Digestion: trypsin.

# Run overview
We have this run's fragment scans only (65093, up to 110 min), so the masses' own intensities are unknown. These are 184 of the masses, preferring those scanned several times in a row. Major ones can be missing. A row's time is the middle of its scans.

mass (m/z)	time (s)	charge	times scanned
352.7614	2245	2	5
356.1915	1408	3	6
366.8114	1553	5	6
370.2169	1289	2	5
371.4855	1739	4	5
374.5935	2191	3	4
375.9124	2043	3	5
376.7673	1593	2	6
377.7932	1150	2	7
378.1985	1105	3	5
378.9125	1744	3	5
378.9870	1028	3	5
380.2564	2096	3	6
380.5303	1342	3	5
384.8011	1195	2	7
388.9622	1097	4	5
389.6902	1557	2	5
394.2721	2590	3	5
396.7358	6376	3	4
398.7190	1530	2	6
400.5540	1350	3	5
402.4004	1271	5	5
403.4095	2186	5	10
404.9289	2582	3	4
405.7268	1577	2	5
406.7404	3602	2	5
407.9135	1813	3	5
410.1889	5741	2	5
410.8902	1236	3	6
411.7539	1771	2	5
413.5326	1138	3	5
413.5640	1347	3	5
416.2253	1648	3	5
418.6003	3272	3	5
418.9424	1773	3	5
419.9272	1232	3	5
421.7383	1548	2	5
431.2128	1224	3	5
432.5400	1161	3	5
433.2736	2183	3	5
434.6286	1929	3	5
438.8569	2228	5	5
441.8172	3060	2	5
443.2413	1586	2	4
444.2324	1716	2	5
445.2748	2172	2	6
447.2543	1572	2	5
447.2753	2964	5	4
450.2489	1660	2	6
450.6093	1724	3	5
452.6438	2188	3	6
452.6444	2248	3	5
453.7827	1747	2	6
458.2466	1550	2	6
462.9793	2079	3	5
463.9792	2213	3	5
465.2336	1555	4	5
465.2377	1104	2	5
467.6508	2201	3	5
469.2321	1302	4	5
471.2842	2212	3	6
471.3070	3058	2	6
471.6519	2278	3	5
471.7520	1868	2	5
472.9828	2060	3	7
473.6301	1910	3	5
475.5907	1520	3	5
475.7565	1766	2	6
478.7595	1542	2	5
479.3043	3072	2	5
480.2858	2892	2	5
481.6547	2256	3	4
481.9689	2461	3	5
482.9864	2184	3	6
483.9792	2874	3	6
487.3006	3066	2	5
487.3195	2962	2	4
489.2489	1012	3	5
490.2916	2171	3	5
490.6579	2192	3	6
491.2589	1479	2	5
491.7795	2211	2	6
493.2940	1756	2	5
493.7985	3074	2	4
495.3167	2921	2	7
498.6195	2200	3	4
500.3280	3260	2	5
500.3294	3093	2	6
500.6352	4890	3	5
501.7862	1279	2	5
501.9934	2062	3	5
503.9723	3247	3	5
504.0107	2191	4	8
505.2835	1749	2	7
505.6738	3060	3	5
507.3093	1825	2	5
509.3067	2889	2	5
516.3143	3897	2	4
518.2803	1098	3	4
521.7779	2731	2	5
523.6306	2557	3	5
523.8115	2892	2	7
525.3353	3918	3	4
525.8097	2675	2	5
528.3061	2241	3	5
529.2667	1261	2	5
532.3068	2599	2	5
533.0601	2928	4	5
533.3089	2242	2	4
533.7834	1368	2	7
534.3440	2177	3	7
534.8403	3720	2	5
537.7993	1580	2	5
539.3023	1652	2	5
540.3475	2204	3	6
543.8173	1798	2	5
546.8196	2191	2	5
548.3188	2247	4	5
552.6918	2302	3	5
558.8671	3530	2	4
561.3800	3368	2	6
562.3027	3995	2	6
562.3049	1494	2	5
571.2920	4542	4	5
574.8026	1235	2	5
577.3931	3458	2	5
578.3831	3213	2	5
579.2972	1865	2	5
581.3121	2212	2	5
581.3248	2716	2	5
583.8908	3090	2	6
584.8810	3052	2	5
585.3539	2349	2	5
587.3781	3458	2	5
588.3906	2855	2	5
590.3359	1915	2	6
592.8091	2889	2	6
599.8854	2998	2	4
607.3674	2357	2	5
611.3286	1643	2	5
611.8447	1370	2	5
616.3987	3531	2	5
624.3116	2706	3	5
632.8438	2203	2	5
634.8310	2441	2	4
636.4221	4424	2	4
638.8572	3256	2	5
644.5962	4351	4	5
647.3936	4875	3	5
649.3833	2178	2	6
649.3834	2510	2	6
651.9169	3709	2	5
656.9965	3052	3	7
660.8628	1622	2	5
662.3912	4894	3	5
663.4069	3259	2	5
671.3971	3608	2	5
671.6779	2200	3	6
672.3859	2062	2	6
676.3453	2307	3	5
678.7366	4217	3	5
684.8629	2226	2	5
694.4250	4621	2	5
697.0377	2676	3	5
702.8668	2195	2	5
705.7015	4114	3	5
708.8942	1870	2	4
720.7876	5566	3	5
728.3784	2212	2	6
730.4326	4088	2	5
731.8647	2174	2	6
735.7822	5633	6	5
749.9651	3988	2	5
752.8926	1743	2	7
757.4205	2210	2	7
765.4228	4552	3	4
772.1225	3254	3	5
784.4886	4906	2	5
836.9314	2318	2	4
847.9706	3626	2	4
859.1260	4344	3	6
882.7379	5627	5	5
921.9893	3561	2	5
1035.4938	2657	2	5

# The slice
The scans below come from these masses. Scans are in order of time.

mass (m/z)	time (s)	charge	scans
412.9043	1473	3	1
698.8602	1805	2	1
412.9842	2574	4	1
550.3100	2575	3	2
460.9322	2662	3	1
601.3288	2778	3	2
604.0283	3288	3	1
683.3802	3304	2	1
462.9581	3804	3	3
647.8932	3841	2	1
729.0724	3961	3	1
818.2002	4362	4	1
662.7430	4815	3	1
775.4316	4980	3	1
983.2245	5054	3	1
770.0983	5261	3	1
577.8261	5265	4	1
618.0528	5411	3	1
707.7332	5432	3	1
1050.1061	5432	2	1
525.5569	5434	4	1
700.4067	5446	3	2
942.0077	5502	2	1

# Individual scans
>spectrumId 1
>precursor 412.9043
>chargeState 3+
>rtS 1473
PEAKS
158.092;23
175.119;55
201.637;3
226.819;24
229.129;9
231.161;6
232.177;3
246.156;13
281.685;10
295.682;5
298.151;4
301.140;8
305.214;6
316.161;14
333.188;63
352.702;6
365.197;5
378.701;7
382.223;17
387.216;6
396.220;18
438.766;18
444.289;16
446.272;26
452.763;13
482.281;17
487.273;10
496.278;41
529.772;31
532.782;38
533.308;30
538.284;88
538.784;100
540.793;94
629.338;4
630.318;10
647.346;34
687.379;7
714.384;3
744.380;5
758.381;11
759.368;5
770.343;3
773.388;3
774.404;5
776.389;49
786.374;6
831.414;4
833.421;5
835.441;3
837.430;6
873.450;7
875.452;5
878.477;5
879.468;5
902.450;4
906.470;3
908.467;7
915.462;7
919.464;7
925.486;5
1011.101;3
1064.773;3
Assigned peaks: y1-NH3 at 158.092, y1 at 175.119, y2-NH3 at 229.129, b1++ at 231.161, y2 at 246.156, b2++ at 295.682, cleaved tag at 305.214, y3-NH3 at 316.161, y3 at 333.188, b3++ at 352.702, b4-H2O++ at 387.216, b4++ at 396.220, y4 at 446.272, b5++ at 452.763, b6-H2O++ at 487.273, b6++ at 496.278, y5 at 533.308, y6-H2O at 629.338, y6-NH3 at 630.318, y6 at 647.346, b3-NH3 at 687.379, y7-H2O at 758.381, y7-NH3 at 759.368, b4-NH3 at 774.404, y7 at 776.389
Best match: [+304.2071]-RENSLSAR (prob. 99%)

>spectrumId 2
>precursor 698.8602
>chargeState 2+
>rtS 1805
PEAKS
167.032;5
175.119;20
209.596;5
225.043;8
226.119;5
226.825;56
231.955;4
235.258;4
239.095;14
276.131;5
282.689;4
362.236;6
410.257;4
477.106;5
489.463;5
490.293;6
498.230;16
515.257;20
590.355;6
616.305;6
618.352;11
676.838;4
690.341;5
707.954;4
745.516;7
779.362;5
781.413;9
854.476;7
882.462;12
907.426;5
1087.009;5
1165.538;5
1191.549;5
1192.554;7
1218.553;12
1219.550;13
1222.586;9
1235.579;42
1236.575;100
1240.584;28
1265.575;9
Assigned peaks: y1 at 175.119, b1 at 362.236, b2 at 490.293, y4-NH3 at 498.230, y4 at 515.257, a3 at 590.355, y5 at 616.305, b3 at 618.352, precursor-NH3++ at 690.341, y6 at 779.362, b4 at 781.413, b5 at 882.462, y7 at 907.426, b8 at 1222.586
Best match: [+304.2071]-GQQYTPQDR (prob. 99%)

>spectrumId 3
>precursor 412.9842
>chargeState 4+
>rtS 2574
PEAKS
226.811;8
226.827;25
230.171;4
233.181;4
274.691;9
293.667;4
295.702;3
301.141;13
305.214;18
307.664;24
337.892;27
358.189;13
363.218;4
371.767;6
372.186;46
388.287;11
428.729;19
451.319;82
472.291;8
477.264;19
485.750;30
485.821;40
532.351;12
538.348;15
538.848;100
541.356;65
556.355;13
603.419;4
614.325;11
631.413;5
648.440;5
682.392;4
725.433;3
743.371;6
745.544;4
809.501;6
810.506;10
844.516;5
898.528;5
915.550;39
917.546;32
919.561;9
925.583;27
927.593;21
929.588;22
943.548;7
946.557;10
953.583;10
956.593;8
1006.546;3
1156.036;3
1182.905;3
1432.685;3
Assigned peaks: cleaved tag at 305.214, b3++ at 307.664, b4++ at 372.186, b5++ at 428.729, y1 at 451.319, b2 at 477.264, b6++ at 485.750, b3 at 614.325, b4 at 743.371
Best match: [+304.2071]-GDHELNEVK[+304.2071] (prob. 99%)

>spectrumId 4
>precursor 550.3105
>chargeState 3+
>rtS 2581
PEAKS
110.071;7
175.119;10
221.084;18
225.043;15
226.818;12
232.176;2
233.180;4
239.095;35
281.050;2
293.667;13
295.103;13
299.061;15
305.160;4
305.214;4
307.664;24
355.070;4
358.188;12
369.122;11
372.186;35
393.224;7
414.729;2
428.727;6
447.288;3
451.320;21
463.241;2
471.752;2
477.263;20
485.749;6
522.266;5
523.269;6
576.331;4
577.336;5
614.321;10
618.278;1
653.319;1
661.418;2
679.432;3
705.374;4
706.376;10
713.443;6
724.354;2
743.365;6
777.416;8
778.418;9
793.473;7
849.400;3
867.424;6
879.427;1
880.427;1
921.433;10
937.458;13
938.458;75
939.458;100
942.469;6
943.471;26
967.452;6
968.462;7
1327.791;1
Same neutral mass as scan 3, at another charge and at about the same time. Shared peaks include that scan's b2, b3, b3++, b4, b4++, b5++, b6++ and y1.
Assigned peaks: H immonium at 110.071, cleaved tag at 305.214, b3++ at 307.664, b4++ at 372.186, b5++ at 428.727, y1 at 451.320, b2 at 477.263, b6++ at 485.749, b3 at 614.321, y3-H2O at 661.418, y3 at 679.432, b4 at 743.365, y4 at 793.473
Best match: [+304.2071]-GDHELNEVK[+304.2071] (prob. 99%)
Apparently also in the isolation window: [+304.2071]-AAEEAFR (2+, m/z 549.30): y1 at 175.119, y3 at 393.224, b2 at 447.288, y4 at 522.266, b3 at 576.331, b4 at 705.374

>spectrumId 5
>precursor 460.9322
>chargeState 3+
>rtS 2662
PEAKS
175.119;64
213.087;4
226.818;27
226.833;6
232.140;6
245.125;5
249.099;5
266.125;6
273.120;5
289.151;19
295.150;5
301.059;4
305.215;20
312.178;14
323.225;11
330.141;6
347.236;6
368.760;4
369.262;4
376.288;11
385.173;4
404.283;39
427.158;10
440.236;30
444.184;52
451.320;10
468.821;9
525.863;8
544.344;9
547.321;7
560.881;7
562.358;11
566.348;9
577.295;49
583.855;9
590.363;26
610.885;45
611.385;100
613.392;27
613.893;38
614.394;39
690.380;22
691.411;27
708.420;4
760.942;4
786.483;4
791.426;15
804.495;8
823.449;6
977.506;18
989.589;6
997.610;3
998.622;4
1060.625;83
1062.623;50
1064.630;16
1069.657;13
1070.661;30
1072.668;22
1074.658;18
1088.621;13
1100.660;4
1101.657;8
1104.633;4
Assigned peaks: y1 at 175.119, y4++ at 289.151, y2-NH3 at 295.150, cleaved tag at 305.215, y2 at 312.178, a1 at 376.288, b1 at 404.283, y3 at 440.236, y4 at 577.295, b2 at 590.363, y5 at 690.380, b3 at 691.411, b4-H2O at 786.483, y6 at 791.426, b4 at 804.495, y7 at 977.506
Best match: [+304.2071]-VWTLHQHR (prob. 99%)

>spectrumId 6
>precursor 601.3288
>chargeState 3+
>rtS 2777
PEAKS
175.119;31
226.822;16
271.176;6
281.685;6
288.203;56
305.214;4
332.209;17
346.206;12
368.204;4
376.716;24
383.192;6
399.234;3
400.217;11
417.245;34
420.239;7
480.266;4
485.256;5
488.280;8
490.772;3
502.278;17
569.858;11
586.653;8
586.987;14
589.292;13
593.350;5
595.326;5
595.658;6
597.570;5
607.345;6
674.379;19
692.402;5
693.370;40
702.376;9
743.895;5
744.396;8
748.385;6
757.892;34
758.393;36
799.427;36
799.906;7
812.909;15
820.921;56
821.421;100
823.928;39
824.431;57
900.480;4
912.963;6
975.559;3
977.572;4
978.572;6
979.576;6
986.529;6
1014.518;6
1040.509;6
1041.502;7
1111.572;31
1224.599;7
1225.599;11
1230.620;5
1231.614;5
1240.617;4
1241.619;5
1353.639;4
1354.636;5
Assigned peaks: y1 at 175.119, y2-NH3 at 271.176, b2++ at 281.685, y2 at 288.203, cleaved tag at 305.214, b3++ at 346.206, int PLGD at 383.192, y3-H2O at 399.234, y7++ at 400.217, y3 at 417.245, b7++ at 502.278, y5 at 589.292, precursor-H2O+++ at 595.326, precursor-NH3+++ at 595.658, b9++ at 607.345, b3-NH3 at 674.379, b11++ at 693.370, y6 at 702.376, b12++ at 757.892, b12++ isotope at 758.393, y7 at 799.427, y8 at 900.480, b7-NH3 at 986.529, y10 at 1014.518, y11 at 1111.572, y12 at 1240.617, y12 isotope at 1241.619
Best match: [+304.2071]-TREPGGTPLGDEIR (prob. 99%)

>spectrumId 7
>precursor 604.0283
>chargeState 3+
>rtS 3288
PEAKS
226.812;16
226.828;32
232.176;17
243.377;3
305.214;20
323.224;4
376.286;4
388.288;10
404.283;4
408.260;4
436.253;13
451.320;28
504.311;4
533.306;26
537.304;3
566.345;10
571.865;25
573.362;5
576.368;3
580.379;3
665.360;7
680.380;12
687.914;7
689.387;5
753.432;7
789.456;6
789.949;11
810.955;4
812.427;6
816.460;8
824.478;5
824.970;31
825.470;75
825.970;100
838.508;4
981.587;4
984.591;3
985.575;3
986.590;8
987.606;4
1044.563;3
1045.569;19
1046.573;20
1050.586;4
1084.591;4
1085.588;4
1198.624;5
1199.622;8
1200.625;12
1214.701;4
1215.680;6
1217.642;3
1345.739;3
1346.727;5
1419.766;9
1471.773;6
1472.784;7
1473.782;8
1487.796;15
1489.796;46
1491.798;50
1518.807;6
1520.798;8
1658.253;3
Assigned peaks: cleaved tag at 305.214, a1 at 408.260, b1 at 436.253, y1 at 451.320, b2 at 537.304, y2 at 566.345, y4++ at 573.362, b3 at 665.360, b6++ at 680.380, y6++ at 687.914, b4 at 812.427
Best match: [+304.2071]-MTQFK[+304.2071]DK[+304.2071] (prob. 90%)

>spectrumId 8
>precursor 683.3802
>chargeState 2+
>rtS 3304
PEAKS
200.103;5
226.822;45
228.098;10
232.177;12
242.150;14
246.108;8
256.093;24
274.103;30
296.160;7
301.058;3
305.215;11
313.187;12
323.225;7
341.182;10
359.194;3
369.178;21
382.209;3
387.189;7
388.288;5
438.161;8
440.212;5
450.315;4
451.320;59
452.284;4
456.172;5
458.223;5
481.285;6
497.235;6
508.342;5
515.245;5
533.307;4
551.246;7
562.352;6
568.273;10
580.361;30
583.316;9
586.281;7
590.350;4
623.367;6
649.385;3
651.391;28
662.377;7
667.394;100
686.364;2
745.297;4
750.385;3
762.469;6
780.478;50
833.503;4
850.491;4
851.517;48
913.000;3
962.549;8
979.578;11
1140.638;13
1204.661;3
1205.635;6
Assigned peaks: int QA at 200.103, int LQ at 242.150, a3 at 246.108, b3-H2O at 256.093, b3 at 274.103, cleaved tag at 305.215, int LQA at 313.187, a4 at 359.194, b4-H2O at 369.178, b4 at 387.189, y1 at 451.320, y6-H2O++ at 481.285, b5-H2O at 497.235, b5 at 515.245, y2-H2O at 562.352, b6-H2O at 568.273, y2 at 580.361, b6 at 586.281, y3-H2O at 649.385, y3 at 667.394, y4-H2O at 762.469, y4 at 780.478, y5-H2O at 833.503, y5 at 851.517, y6-NH3 at 962.549, y6 at 979.578
Best match: DGTLQALSEK[+304.2071] (prob. 99%)

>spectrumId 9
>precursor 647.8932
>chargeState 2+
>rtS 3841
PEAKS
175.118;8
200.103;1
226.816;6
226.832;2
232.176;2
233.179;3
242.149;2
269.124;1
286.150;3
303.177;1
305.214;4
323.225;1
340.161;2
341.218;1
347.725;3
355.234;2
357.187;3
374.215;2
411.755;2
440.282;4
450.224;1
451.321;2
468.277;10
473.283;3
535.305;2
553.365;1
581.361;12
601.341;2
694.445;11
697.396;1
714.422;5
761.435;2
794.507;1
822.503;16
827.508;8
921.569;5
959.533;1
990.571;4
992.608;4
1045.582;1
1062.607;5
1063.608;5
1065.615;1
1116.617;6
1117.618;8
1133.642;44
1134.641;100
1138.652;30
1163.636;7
Assigned peaks: y1 at 175.118, y2-NH3 at 286.150, y2 at 303.177, cleaved tag at 305.214, int LQV at 341.218, int ILQ at 355.234, y3-NH3 at 357.187, y3 at 374.215, a1 at 440.282, b1 at 468.277, y4 at 473.283, a2 at 553.365, b2 at 581.361, y5 at 601.341, b3 at 694.445, y6-NH3 at 697.396, y6 at 714.422, a4 at 794.507, b4 at 822.503, y7 at 827.508, b5 at 921.569, b6 at 992.608
Best match: [+304.2071]-YILQVAQR (prob. 99%)

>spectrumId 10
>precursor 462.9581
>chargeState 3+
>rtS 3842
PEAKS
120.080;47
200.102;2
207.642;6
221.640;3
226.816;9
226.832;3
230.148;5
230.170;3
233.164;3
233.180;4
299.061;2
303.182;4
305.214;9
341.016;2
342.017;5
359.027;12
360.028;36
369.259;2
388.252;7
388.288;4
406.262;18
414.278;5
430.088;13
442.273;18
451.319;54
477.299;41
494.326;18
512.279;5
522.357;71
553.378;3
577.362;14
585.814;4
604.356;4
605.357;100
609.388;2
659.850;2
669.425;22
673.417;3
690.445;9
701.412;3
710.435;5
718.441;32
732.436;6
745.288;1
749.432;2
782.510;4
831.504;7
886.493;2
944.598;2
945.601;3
Assigned peaks: F immonium at 120.080, int AQ at 200.102, cleaved tag at 305.214, b1 at 406.262, y1 at 451.319, b2 at 477.299, y2 at 522.357, a3 at 577.362, b3 at 605.357, y3 at 669.425, a4 at 690.445, b4-NH3 at 701.412, b4 at 718.441, y4 at 782.510
Best match: [+304.2071]-TAQLFAK[+304.2071] (prob. 99%)

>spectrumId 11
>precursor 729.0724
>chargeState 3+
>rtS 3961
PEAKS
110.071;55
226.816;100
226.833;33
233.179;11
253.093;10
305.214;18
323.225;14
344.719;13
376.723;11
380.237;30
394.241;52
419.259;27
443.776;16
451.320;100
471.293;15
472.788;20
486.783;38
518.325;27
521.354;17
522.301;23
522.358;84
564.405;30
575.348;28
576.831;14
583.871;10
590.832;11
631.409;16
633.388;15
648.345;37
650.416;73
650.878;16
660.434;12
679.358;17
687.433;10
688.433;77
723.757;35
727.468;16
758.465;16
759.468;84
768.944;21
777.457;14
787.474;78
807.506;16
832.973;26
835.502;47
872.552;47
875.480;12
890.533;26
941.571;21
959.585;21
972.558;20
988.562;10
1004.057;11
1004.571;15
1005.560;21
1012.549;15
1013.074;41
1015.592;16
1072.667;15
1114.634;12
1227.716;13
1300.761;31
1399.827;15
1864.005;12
Assigned peaks: H immonium at 110.071, cleaved tag at 305.214, b1 at 419.259, y1 at 451.320, b6++ at 486.783, b2 at 518.325, b7++ at 522.301, y2 at 564.405, b8++ at 590.832, b3 at 631.409, b9++ at 648.345, a4 at 660.434, b4 at 688.433, y3 at 727.468, a5 at 807.506, b5 at 835.502, y4 at 890.533, b6 at 972.558, y5 at 1005.560
Best match: [+304.2071]-NVLGFHAHDYYLK[+304.2071] (prob. 99%)
Apparently also in the isolation window: [+304.2071]-NVGIAISLNNVHQAK[+304.2071] (3+, m/z 729.43): y2 at 522.358, b3 at 575.348, y3 at 650.416, b5 at 759.468, y4 at 787.474, b6 at 872.552, b7 at 959.585, b8 at 1072.667, y7 at 1114.634, y8 at 1227.716, b10 at 1300.761, b11 at 1399.827

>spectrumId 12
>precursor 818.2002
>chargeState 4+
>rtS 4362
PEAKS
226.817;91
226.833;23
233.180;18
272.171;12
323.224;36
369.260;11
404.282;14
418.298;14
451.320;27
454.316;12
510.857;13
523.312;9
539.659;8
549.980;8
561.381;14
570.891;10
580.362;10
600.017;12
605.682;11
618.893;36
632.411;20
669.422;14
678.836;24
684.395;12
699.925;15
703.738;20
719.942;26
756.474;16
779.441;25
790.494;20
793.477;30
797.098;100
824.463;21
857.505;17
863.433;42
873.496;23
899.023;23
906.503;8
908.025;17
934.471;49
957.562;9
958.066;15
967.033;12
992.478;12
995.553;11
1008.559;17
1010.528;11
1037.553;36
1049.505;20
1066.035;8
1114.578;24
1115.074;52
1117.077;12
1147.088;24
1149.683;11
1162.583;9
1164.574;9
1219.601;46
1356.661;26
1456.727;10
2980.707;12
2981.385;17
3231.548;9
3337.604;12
Assigned peaks: b1++ at 369.260, b3++ at 454.316, b4++ at 510.857, b5++ at 561.381, b6++ at 618.893, b7++ at 669.422, y13++ at 678.836, b13+++ at 684.395, b8++ at 719.942, b16+++ at 779.441, b9++ at 793.477, b10++ at 857.505, y8 at 863.433, b11-H2O++ at 899.023, b11++ at 908.025, y9 at 934.471, b12++ at 957.562, b12++ isotope at 958.066, y10 at 1049.505, y11 at 1162.583, y12 at 1219.601, y13 at 1356.661
Best match: [+304.2071]-K[+304.2071]LGLTN[+0.9840]TTFQTVHGLDAPGQFSTAR (prob. 99%)

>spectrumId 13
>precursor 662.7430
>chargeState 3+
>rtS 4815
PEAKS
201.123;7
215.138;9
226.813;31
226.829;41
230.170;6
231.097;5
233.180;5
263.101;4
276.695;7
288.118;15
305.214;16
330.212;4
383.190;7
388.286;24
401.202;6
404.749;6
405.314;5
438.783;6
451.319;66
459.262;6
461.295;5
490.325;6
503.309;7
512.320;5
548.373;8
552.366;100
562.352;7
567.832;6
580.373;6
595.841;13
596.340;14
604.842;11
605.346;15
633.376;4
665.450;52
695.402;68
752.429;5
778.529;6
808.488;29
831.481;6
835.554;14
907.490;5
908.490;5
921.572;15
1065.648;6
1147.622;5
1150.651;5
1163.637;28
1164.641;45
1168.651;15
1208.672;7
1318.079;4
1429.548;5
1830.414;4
Assigned peaks: int LT at 215.138, int TE at 231.097, int FD at 263.101, int TEG at 288.118, cleaved tag at 305.214, int LTEG at 401.202, b4++ at 404.749, a1 at 405.314, y1 at 451.319, b5++ at 461.295, y2 at 552.366, b2 at 580.373, b8-H2O++ at 595.841, b8-H2O++ isotope at 596.340, b8++ at 604.842, b8++ isotope at 605.346, y3 at 665.450, b3 at 695.402, y4 at 778.529, b4 at 808.488, y5 at 835.554, b5 at 921.572, y7 at 1065.648, b8 at 1208.672
Best match: K[+304.2071]FDILTEGIITK[+304.2071] (prob. 95%)

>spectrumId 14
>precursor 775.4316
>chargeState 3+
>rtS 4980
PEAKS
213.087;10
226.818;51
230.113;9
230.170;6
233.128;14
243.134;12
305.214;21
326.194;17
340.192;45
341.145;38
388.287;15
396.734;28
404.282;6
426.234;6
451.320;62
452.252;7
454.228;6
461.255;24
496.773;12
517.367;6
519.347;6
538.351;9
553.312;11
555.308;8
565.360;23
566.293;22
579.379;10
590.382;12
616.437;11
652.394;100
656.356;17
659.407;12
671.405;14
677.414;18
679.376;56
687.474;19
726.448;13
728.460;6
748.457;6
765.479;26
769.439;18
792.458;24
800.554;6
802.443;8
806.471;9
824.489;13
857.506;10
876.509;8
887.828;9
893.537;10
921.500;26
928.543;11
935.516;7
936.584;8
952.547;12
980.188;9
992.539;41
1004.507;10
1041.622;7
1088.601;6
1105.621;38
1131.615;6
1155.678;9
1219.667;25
Assigned peaks: int PD at 213.087, int LE at 243.134, cleaved tag at 305.214, int PDQ at 341.145, y1 at 451.320, b1 at 452.252, int PDQI at 454.228, y7++ at 553.312, y2 at 565.360, b2 at 566.293, y3 at 652.394, b3 at 679.376, b4-CH4SO at 728.460, y4-NH3 at 748.457, y4 at 765.479, b4 at 792.458, b5-CH4SO at 857.506, y5-NH3 at 876.509, y5 at 893.537, b5 at 921.500, b6-CH4SO at 928.543, b6 at 992.539, b7-CH4SO at 1041.622, b7-NH3 at 1088.601, b7 at 1105.621, b8 at 1219.667
Best match: [+304.2071]-M[+15.9949]NLLEALNPDQISNK[+304.2071] (prob. 99%)

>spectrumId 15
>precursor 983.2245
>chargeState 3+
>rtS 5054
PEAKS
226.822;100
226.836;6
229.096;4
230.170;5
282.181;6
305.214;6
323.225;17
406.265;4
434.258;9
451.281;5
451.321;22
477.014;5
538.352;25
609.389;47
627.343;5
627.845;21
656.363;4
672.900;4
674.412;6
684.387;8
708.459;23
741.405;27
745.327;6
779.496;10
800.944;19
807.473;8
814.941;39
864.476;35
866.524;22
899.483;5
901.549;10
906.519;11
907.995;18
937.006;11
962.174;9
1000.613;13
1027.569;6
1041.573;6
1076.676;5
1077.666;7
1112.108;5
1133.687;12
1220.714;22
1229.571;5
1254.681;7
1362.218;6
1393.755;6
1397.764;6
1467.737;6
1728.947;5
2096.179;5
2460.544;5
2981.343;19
Assigned peaks: -
Best match: unknown

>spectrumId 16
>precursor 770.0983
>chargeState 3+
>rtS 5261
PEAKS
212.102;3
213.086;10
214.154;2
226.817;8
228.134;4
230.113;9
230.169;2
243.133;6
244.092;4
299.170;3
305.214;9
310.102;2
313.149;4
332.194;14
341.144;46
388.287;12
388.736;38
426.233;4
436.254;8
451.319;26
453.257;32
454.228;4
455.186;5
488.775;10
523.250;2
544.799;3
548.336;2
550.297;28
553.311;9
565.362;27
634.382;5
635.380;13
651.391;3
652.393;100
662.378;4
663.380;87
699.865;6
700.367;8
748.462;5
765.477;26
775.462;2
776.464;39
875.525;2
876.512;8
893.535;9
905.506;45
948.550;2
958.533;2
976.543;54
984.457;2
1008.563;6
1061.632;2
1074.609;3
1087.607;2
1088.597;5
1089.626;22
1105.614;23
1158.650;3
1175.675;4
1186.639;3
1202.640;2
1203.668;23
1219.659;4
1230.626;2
Relative to scan 14, the neutral mass is about 16.00 Da lighter. Recurring here: scan 14's y1, y2, y3, y4, y5 and y7++. Moved by the same mass: scan 14's b1 to 436.254, b2 to 550.297, b3 to 663.380, b4 to 776.464, b5 to 905.506.
Assigned peaks: int NP at 212.102, int PD at 213.086, int NL at 228.134, int LE at 243.133, int DQ at 244.092, int ALN at 299.170, cleaved tag at 305.214, int PDQ at 341.144, b1 at 436.254, y1 at 451.319, int PDQI at 454.228, int NPDQ at 455.186, y7-NH3++ at 544.799, y2-NH3 at 548.336, b2 at 550.297, y7++ at 553.311, y2 at 565.362, y3-H2O at 634.382, a3 at 635.380, y3 at 652.393, b3 at 663.380, y4 at 765.477, b4 at 776.464, y5-H2O at 875.525, y5-NH3 at 876.512, y5 at 893.535, b5 at 905.506, a6 at 948.550, b6-H2O at 958.533, b6 at 976.543, y6 at 1008.563, a7 at 1061.632, y7-H2O at 1087.607, y7-NH3 at 1088.597, b7 at 1089.626, y7 at 1105.614, a8 at 1175.675, b8-NH3 at 1186.639, y8-NH3 at 1202.640, b8 at 1203.668, y8 at 1219.659
Best match: [+304.2071]-MNLLEALNPDQISNK[+304.2071] (prob. 99%)

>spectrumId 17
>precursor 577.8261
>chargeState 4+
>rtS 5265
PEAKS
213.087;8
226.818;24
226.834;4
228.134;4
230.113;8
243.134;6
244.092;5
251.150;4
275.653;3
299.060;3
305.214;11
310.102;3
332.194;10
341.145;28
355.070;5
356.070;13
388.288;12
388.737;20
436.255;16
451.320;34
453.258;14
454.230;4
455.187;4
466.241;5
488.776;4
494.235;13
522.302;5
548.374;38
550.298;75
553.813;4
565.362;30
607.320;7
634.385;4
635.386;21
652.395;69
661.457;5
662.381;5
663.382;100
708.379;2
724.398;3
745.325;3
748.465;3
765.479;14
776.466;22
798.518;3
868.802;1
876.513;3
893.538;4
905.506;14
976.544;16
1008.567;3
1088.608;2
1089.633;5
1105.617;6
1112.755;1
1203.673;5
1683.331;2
Same neutral mass as scan 16, at another charge and at about the same time. Recurring here: that scan's b8, y1, y2, y3, y4, y5, y6 and y7.
Assigned peaks: int PD at 213.087, int NL at 228.134, int LE at 243.134, int DQ at 244.092, cleaved tag at 305.214, int PDQ at 341.145, b1 at 436.255, y1 at 451.320, int PDQI at 454.230, int NPDQ at 455.187, a2 at 522.302, b2 at 550.298, y2 at 565.362, y3-H2O at 634.385, a3 at 635.386, y3 at 652.395, b3 at 663.382, y4 at 765.479, b4 at 776.466, y5-NH3 at 876.513, y5 at 893.538, b5 at 905.506, b6 at 976.544, y6 at 1008.567, b7 at 1089.633, y7 at 1105.617, b8 at 1203.673
Best match: [+304.2071]-MNLLEALNPDQISNK[+304.2071] (prob. 99%)

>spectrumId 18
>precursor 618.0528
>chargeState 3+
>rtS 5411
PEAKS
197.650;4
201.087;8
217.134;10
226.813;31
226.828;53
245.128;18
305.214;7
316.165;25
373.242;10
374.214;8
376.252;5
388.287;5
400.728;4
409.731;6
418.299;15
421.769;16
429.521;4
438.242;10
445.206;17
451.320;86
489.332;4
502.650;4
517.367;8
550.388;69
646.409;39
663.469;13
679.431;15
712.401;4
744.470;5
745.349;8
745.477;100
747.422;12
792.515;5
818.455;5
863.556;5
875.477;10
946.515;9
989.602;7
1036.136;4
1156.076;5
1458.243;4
Assigned peaks: int AE at 201.087, int PF-CO at 217.134, int PF at 245.128, cleaved tag at 305.214, int PFA at 316.165, b1 at 418.299, int PFAE at 445.206, y1 at 451.320, b2 at 517.367, y2 at 550.388, b3 at 646.409, y3 at 663.469, b4 at 745.477, y4 at 792.515, y5 at 863.556, b6 at 989.602
Best match: [+304.2071]-IVQ[+0.9840]VPFAELVK[+304.2071] (prob. 99%)

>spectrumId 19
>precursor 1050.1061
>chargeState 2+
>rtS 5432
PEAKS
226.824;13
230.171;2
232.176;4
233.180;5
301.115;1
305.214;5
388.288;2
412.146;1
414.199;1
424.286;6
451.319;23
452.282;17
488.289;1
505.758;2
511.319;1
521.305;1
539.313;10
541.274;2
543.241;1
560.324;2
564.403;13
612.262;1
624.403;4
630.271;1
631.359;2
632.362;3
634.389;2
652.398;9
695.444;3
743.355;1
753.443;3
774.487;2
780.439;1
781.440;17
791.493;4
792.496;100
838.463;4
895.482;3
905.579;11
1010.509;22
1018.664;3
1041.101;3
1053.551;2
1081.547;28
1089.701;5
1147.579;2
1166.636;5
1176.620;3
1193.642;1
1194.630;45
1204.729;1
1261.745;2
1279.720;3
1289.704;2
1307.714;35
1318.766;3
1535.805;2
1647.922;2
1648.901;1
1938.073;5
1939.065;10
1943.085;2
Assigned peaks: int GGDA at 301.115, cleaved tag at 305.214, a1 at 424.286, y1 at 451.319, b1 at 452.282, a2 at 511.319, b2-H2O at 521.305, b2 at 539.313, y2 at 564.403, a3 at 624.403, b3-H2O at 634.389, b3 at 652.398, y3 at 695.444, a4 at 753.443, y4-H2O at 774.487, b4 at 781.440, y4 at 792.496, b5 at 838.463, b6 at 895.482, y5 at 905.579, b7 at 1010.509, y6 at 1018.664, precursor-H2O++ at 1041.101, a8 at 1053.551, b8 at 1081.547, y7 at 1089.701, a9 at 1166.636, b9-H2O at 1176.620, b9 at 1194.630, y8 at 1204.729, y9 at 1261.745, a10 at 1279.720, b10-H2O at 1289.704, b10 at 1307.714, y10 at 1318.766, b12 at 1535.805, y13 at 1647.922, b13 at 1648.901
Best match: [+304.2071]-FSLEGGDALIPMLK[+304.2071] (prob. 99%)

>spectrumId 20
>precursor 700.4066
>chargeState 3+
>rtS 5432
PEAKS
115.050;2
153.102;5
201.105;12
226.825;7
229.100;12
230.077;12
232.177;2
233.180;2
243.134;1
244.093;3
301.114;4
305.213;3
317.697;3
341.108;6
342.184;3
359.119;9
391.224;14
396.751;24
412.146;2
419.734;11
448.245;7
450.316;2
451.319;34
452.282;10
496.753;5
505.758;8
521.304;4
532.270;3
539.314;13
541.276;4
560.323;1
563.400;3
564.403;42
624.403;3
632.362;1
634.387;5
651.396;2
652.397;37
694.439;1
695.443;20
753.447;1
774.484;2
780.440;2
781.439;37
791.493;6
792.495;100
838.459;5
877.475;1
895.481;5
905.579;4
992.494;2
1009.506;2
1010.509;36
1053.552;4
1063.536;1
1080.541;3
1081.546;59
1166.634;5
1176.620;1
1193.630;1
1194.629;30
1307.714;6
Same neutral mass as scan 19, in a different charge state and at about the same time. The peaks in common include scan 19's b8, b9, b10, y1, y2, y3, y4 and y5.
Assigned peaks: int GG at 115.050, int PM-CO at 201.105, int PM at 229.100, int GGD at 230.077, int LE at 243.134, int EGG at 244.093, int GGDA at 301.114, cleaved tag at 305.213, int IPM at 342.184, int EGGD at 359.119, y4++ at 396.751, y1 at 451.319, b1 at 452.282, b2-H2O at 521.304, b2 at 539.314, y2 at 564.403, a3 at 624.403, b3-H2O at 634.387, b3 at 652.397, y3 at 695.443, a4 at 753.447, y4-H2O at 774.484, b4 at 781.439, y4 at 792.495, b5 at 838.459, b6-H2O at 877.475, b6 at 895.481, y5 at 905.579, b7-H2O at 992.494, b7 at 1010.509, a8 at 1053.552, b8-H2O at 1063.536, b8 at 1081.546, a9 at 1166.634, b9-H2O at 1176.620, b9 at 1194.629, b10 at 1307.714
Best match: [+304.2071]-FSLEGGDALIPMLK[+304.2071] (prob. 99%)

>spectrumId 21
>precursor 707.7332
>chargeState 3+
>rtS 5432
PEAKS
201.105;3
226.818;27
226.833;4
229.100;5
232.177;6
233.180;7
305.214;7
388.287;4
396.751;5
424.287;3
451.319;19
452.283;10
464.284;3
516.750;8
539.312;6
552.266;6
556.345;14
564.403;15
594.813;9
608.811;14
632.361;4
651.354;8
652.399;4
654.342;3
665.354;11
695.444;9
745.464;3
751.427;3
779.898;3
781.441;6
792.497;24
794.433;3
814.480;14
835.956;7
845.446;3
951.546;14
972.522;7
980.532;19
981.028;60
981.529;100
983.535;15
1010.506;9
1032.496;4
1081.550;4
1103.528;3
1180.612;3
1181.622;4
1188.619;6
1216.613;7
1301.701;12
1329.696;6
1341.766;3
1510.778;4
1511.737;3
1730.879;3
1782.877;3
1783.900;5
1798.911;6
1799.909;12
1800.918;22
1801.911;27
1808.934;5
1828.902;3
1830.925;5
Relative to scan 20, the neutral mass is about 21.98 Da heavier. Shared peaks include scan 20's b2, b3, b4, y1, y2, y3, y4 and y4++. Shifted by that mass: that scan's b7 to 1032.496, b8 to 1103.528, b9 to 1216.613, b10 to 1329.696.
Assigned peaks: cleaved tag at 305.214, y4++ at 396.751, a1 at 424.287, y1 at 451.319, b1 at 452.283, b2 at 539.312, y2 at 564.403, b3 at 652.399, y3 at 695.444, b4 at 781.441, y4 at 792.497, b7 at 1032.496, b8 at 1103.528, a9 at 1188.619, b9 at 1216.613, a10 at 1301.701, b10 at 1329.696
Best match: [+304.2071]-FSLEGGDALIPMLK[+304.2071] with a sodium ion in place of a proton (+21.982 Da) (unlocalised) (prob. 90%)

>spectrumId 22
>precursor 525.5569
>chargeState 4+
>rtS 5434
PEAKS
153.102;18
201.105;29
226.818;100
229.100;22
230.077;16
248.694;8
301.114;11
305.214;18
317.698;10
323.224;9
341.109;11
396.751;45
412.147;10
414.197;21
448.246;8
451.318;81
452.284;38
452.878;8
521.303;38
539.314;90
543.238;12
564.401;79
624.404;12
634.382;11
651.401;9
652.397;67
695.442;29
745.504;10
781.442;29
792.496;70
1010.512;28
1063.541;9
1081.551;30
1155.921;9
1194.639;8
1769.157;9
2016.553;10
Same neutral mass as scan 20, in a different charge state and at about the same time. Recurring here: that scan's b7, b8, b9, y1, y2, y3, y4 and y4++.
Assigned peaks: int PM-CO at 201.105, int PM at 229.100, int GGD at 230.077, int GGDA at 301.114, cleaved tag at 305.214, y4++ at 396.751, y1 at 451.318, b1 at 452.284, precursor-NH3++++ at 521.303, b2 at 539.314, y2 at 564.401, a3 at 624.404, b3-H2O at 634.382, b3 at 652.397, y3 at 695.442, b4 at 781.442, y4 at 792.496, b7 at 1010.512, b8-H2O at 1063.541, b8 at 1081.551, b9 at 1194.639
Best match: [+304.2071]-FSLEGGDALIPMLK[+304.2071] (prob. 99%)

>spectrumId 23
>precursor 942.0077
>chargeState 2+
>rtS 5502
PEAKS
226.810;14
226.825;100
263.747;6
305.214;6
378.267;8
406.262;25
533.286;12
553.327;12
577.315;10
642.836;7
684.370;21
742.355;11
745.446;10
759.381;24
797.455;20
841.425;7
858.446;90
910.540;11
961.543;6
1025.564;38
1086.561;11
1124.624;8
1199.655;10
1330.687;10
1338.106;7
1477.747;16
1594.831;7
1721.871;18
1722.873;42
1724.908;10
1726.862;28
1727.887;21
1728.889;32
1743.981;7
Assigned peaks: cleaved tag at 305.214, a1 at 378.267, b1 at 406.262, y4 at 533.286, b2 at 553.327, b3 at 684.370, y6-NH3 at 742.355, y6 at 759.381, b4 at 797.455, y7-NH3 at 841.425, y7 at 858.446, b5 at 910.540, b6 at 1025.564, y9 at 1086.561, b7 at 1124.624, y10 at 1199.655, y11 at 1330.687, y12 at 1477.747, b11 at 1594.831
Best match: [+304.2071]-TFMILDVPELMNR (prob. 99%)

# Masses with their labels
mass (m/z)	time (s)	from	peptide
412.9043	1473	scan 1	[+304.2071]-RENSLSAR
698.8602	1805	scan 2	[+304.2071]-GQQYTPQDR
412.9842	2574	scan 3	[+304.2071]-GDHELNEVK[+304.2071]
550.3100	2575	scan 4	[+304.2071]-GDHELNEVK[+304.2071]
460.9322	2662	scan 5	[+304.2071]-VWTLHQHR
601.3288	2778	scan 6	[+304.2071]-TREPGGTPLGDEIR
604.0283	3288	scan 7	[+304.2071]-MTQFK[+304.2071]DK[+304.2071]
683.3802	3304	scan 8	DGTLQALSEK[+304.2071]
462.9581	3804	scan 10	[+304.2071]-TAQLFAK[+304.2071]
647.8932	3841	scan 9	[+304.2071]-YILQVAQR
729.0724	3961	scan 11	[+304.2071]-NVLGFHAHDYYLK[+304.2071]
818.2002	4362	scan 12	[+304.2071]-K[+304.2071]LGLTN[+0.9840]TTFQTVHGLDAPGQFSTAR
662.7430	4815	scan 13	K[+304.2071]FDILTEGIITK[+304.2071]
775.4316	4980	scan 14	[+304.2071]-M[+15.9949]NLLEALNPDQISNK[+304.2071]
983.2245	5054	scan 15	unknown
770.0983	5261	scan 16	[+304.2071]-MNLLEALNPDQISNK[+304.2071]
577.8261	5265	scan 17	[+304.2071]-MNLLEALNPDQISNK[+304.2071]
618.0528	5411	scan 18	[+304.2071]-IVQ[+0.9840]VPFAELVK[+304.2071]
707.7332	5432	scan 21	[+304.2071]-FSLEGGDALIPMLK[+304.2071] with a sodium ion in place of a proton (+21.982 Da) (unlocalised)
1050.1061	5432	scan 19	[+304.2071]-FSLEGGDALIPMLK[+304.2071]
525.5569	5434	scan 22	[+304.2071]-FSLEGGDALIPMLK[+304.2071]
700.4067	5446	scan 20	[+304.2071]-FSLEGGDALIPMLK[+304.2071]
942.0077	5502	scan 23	[+304.2071]-TFMILDVPELMNR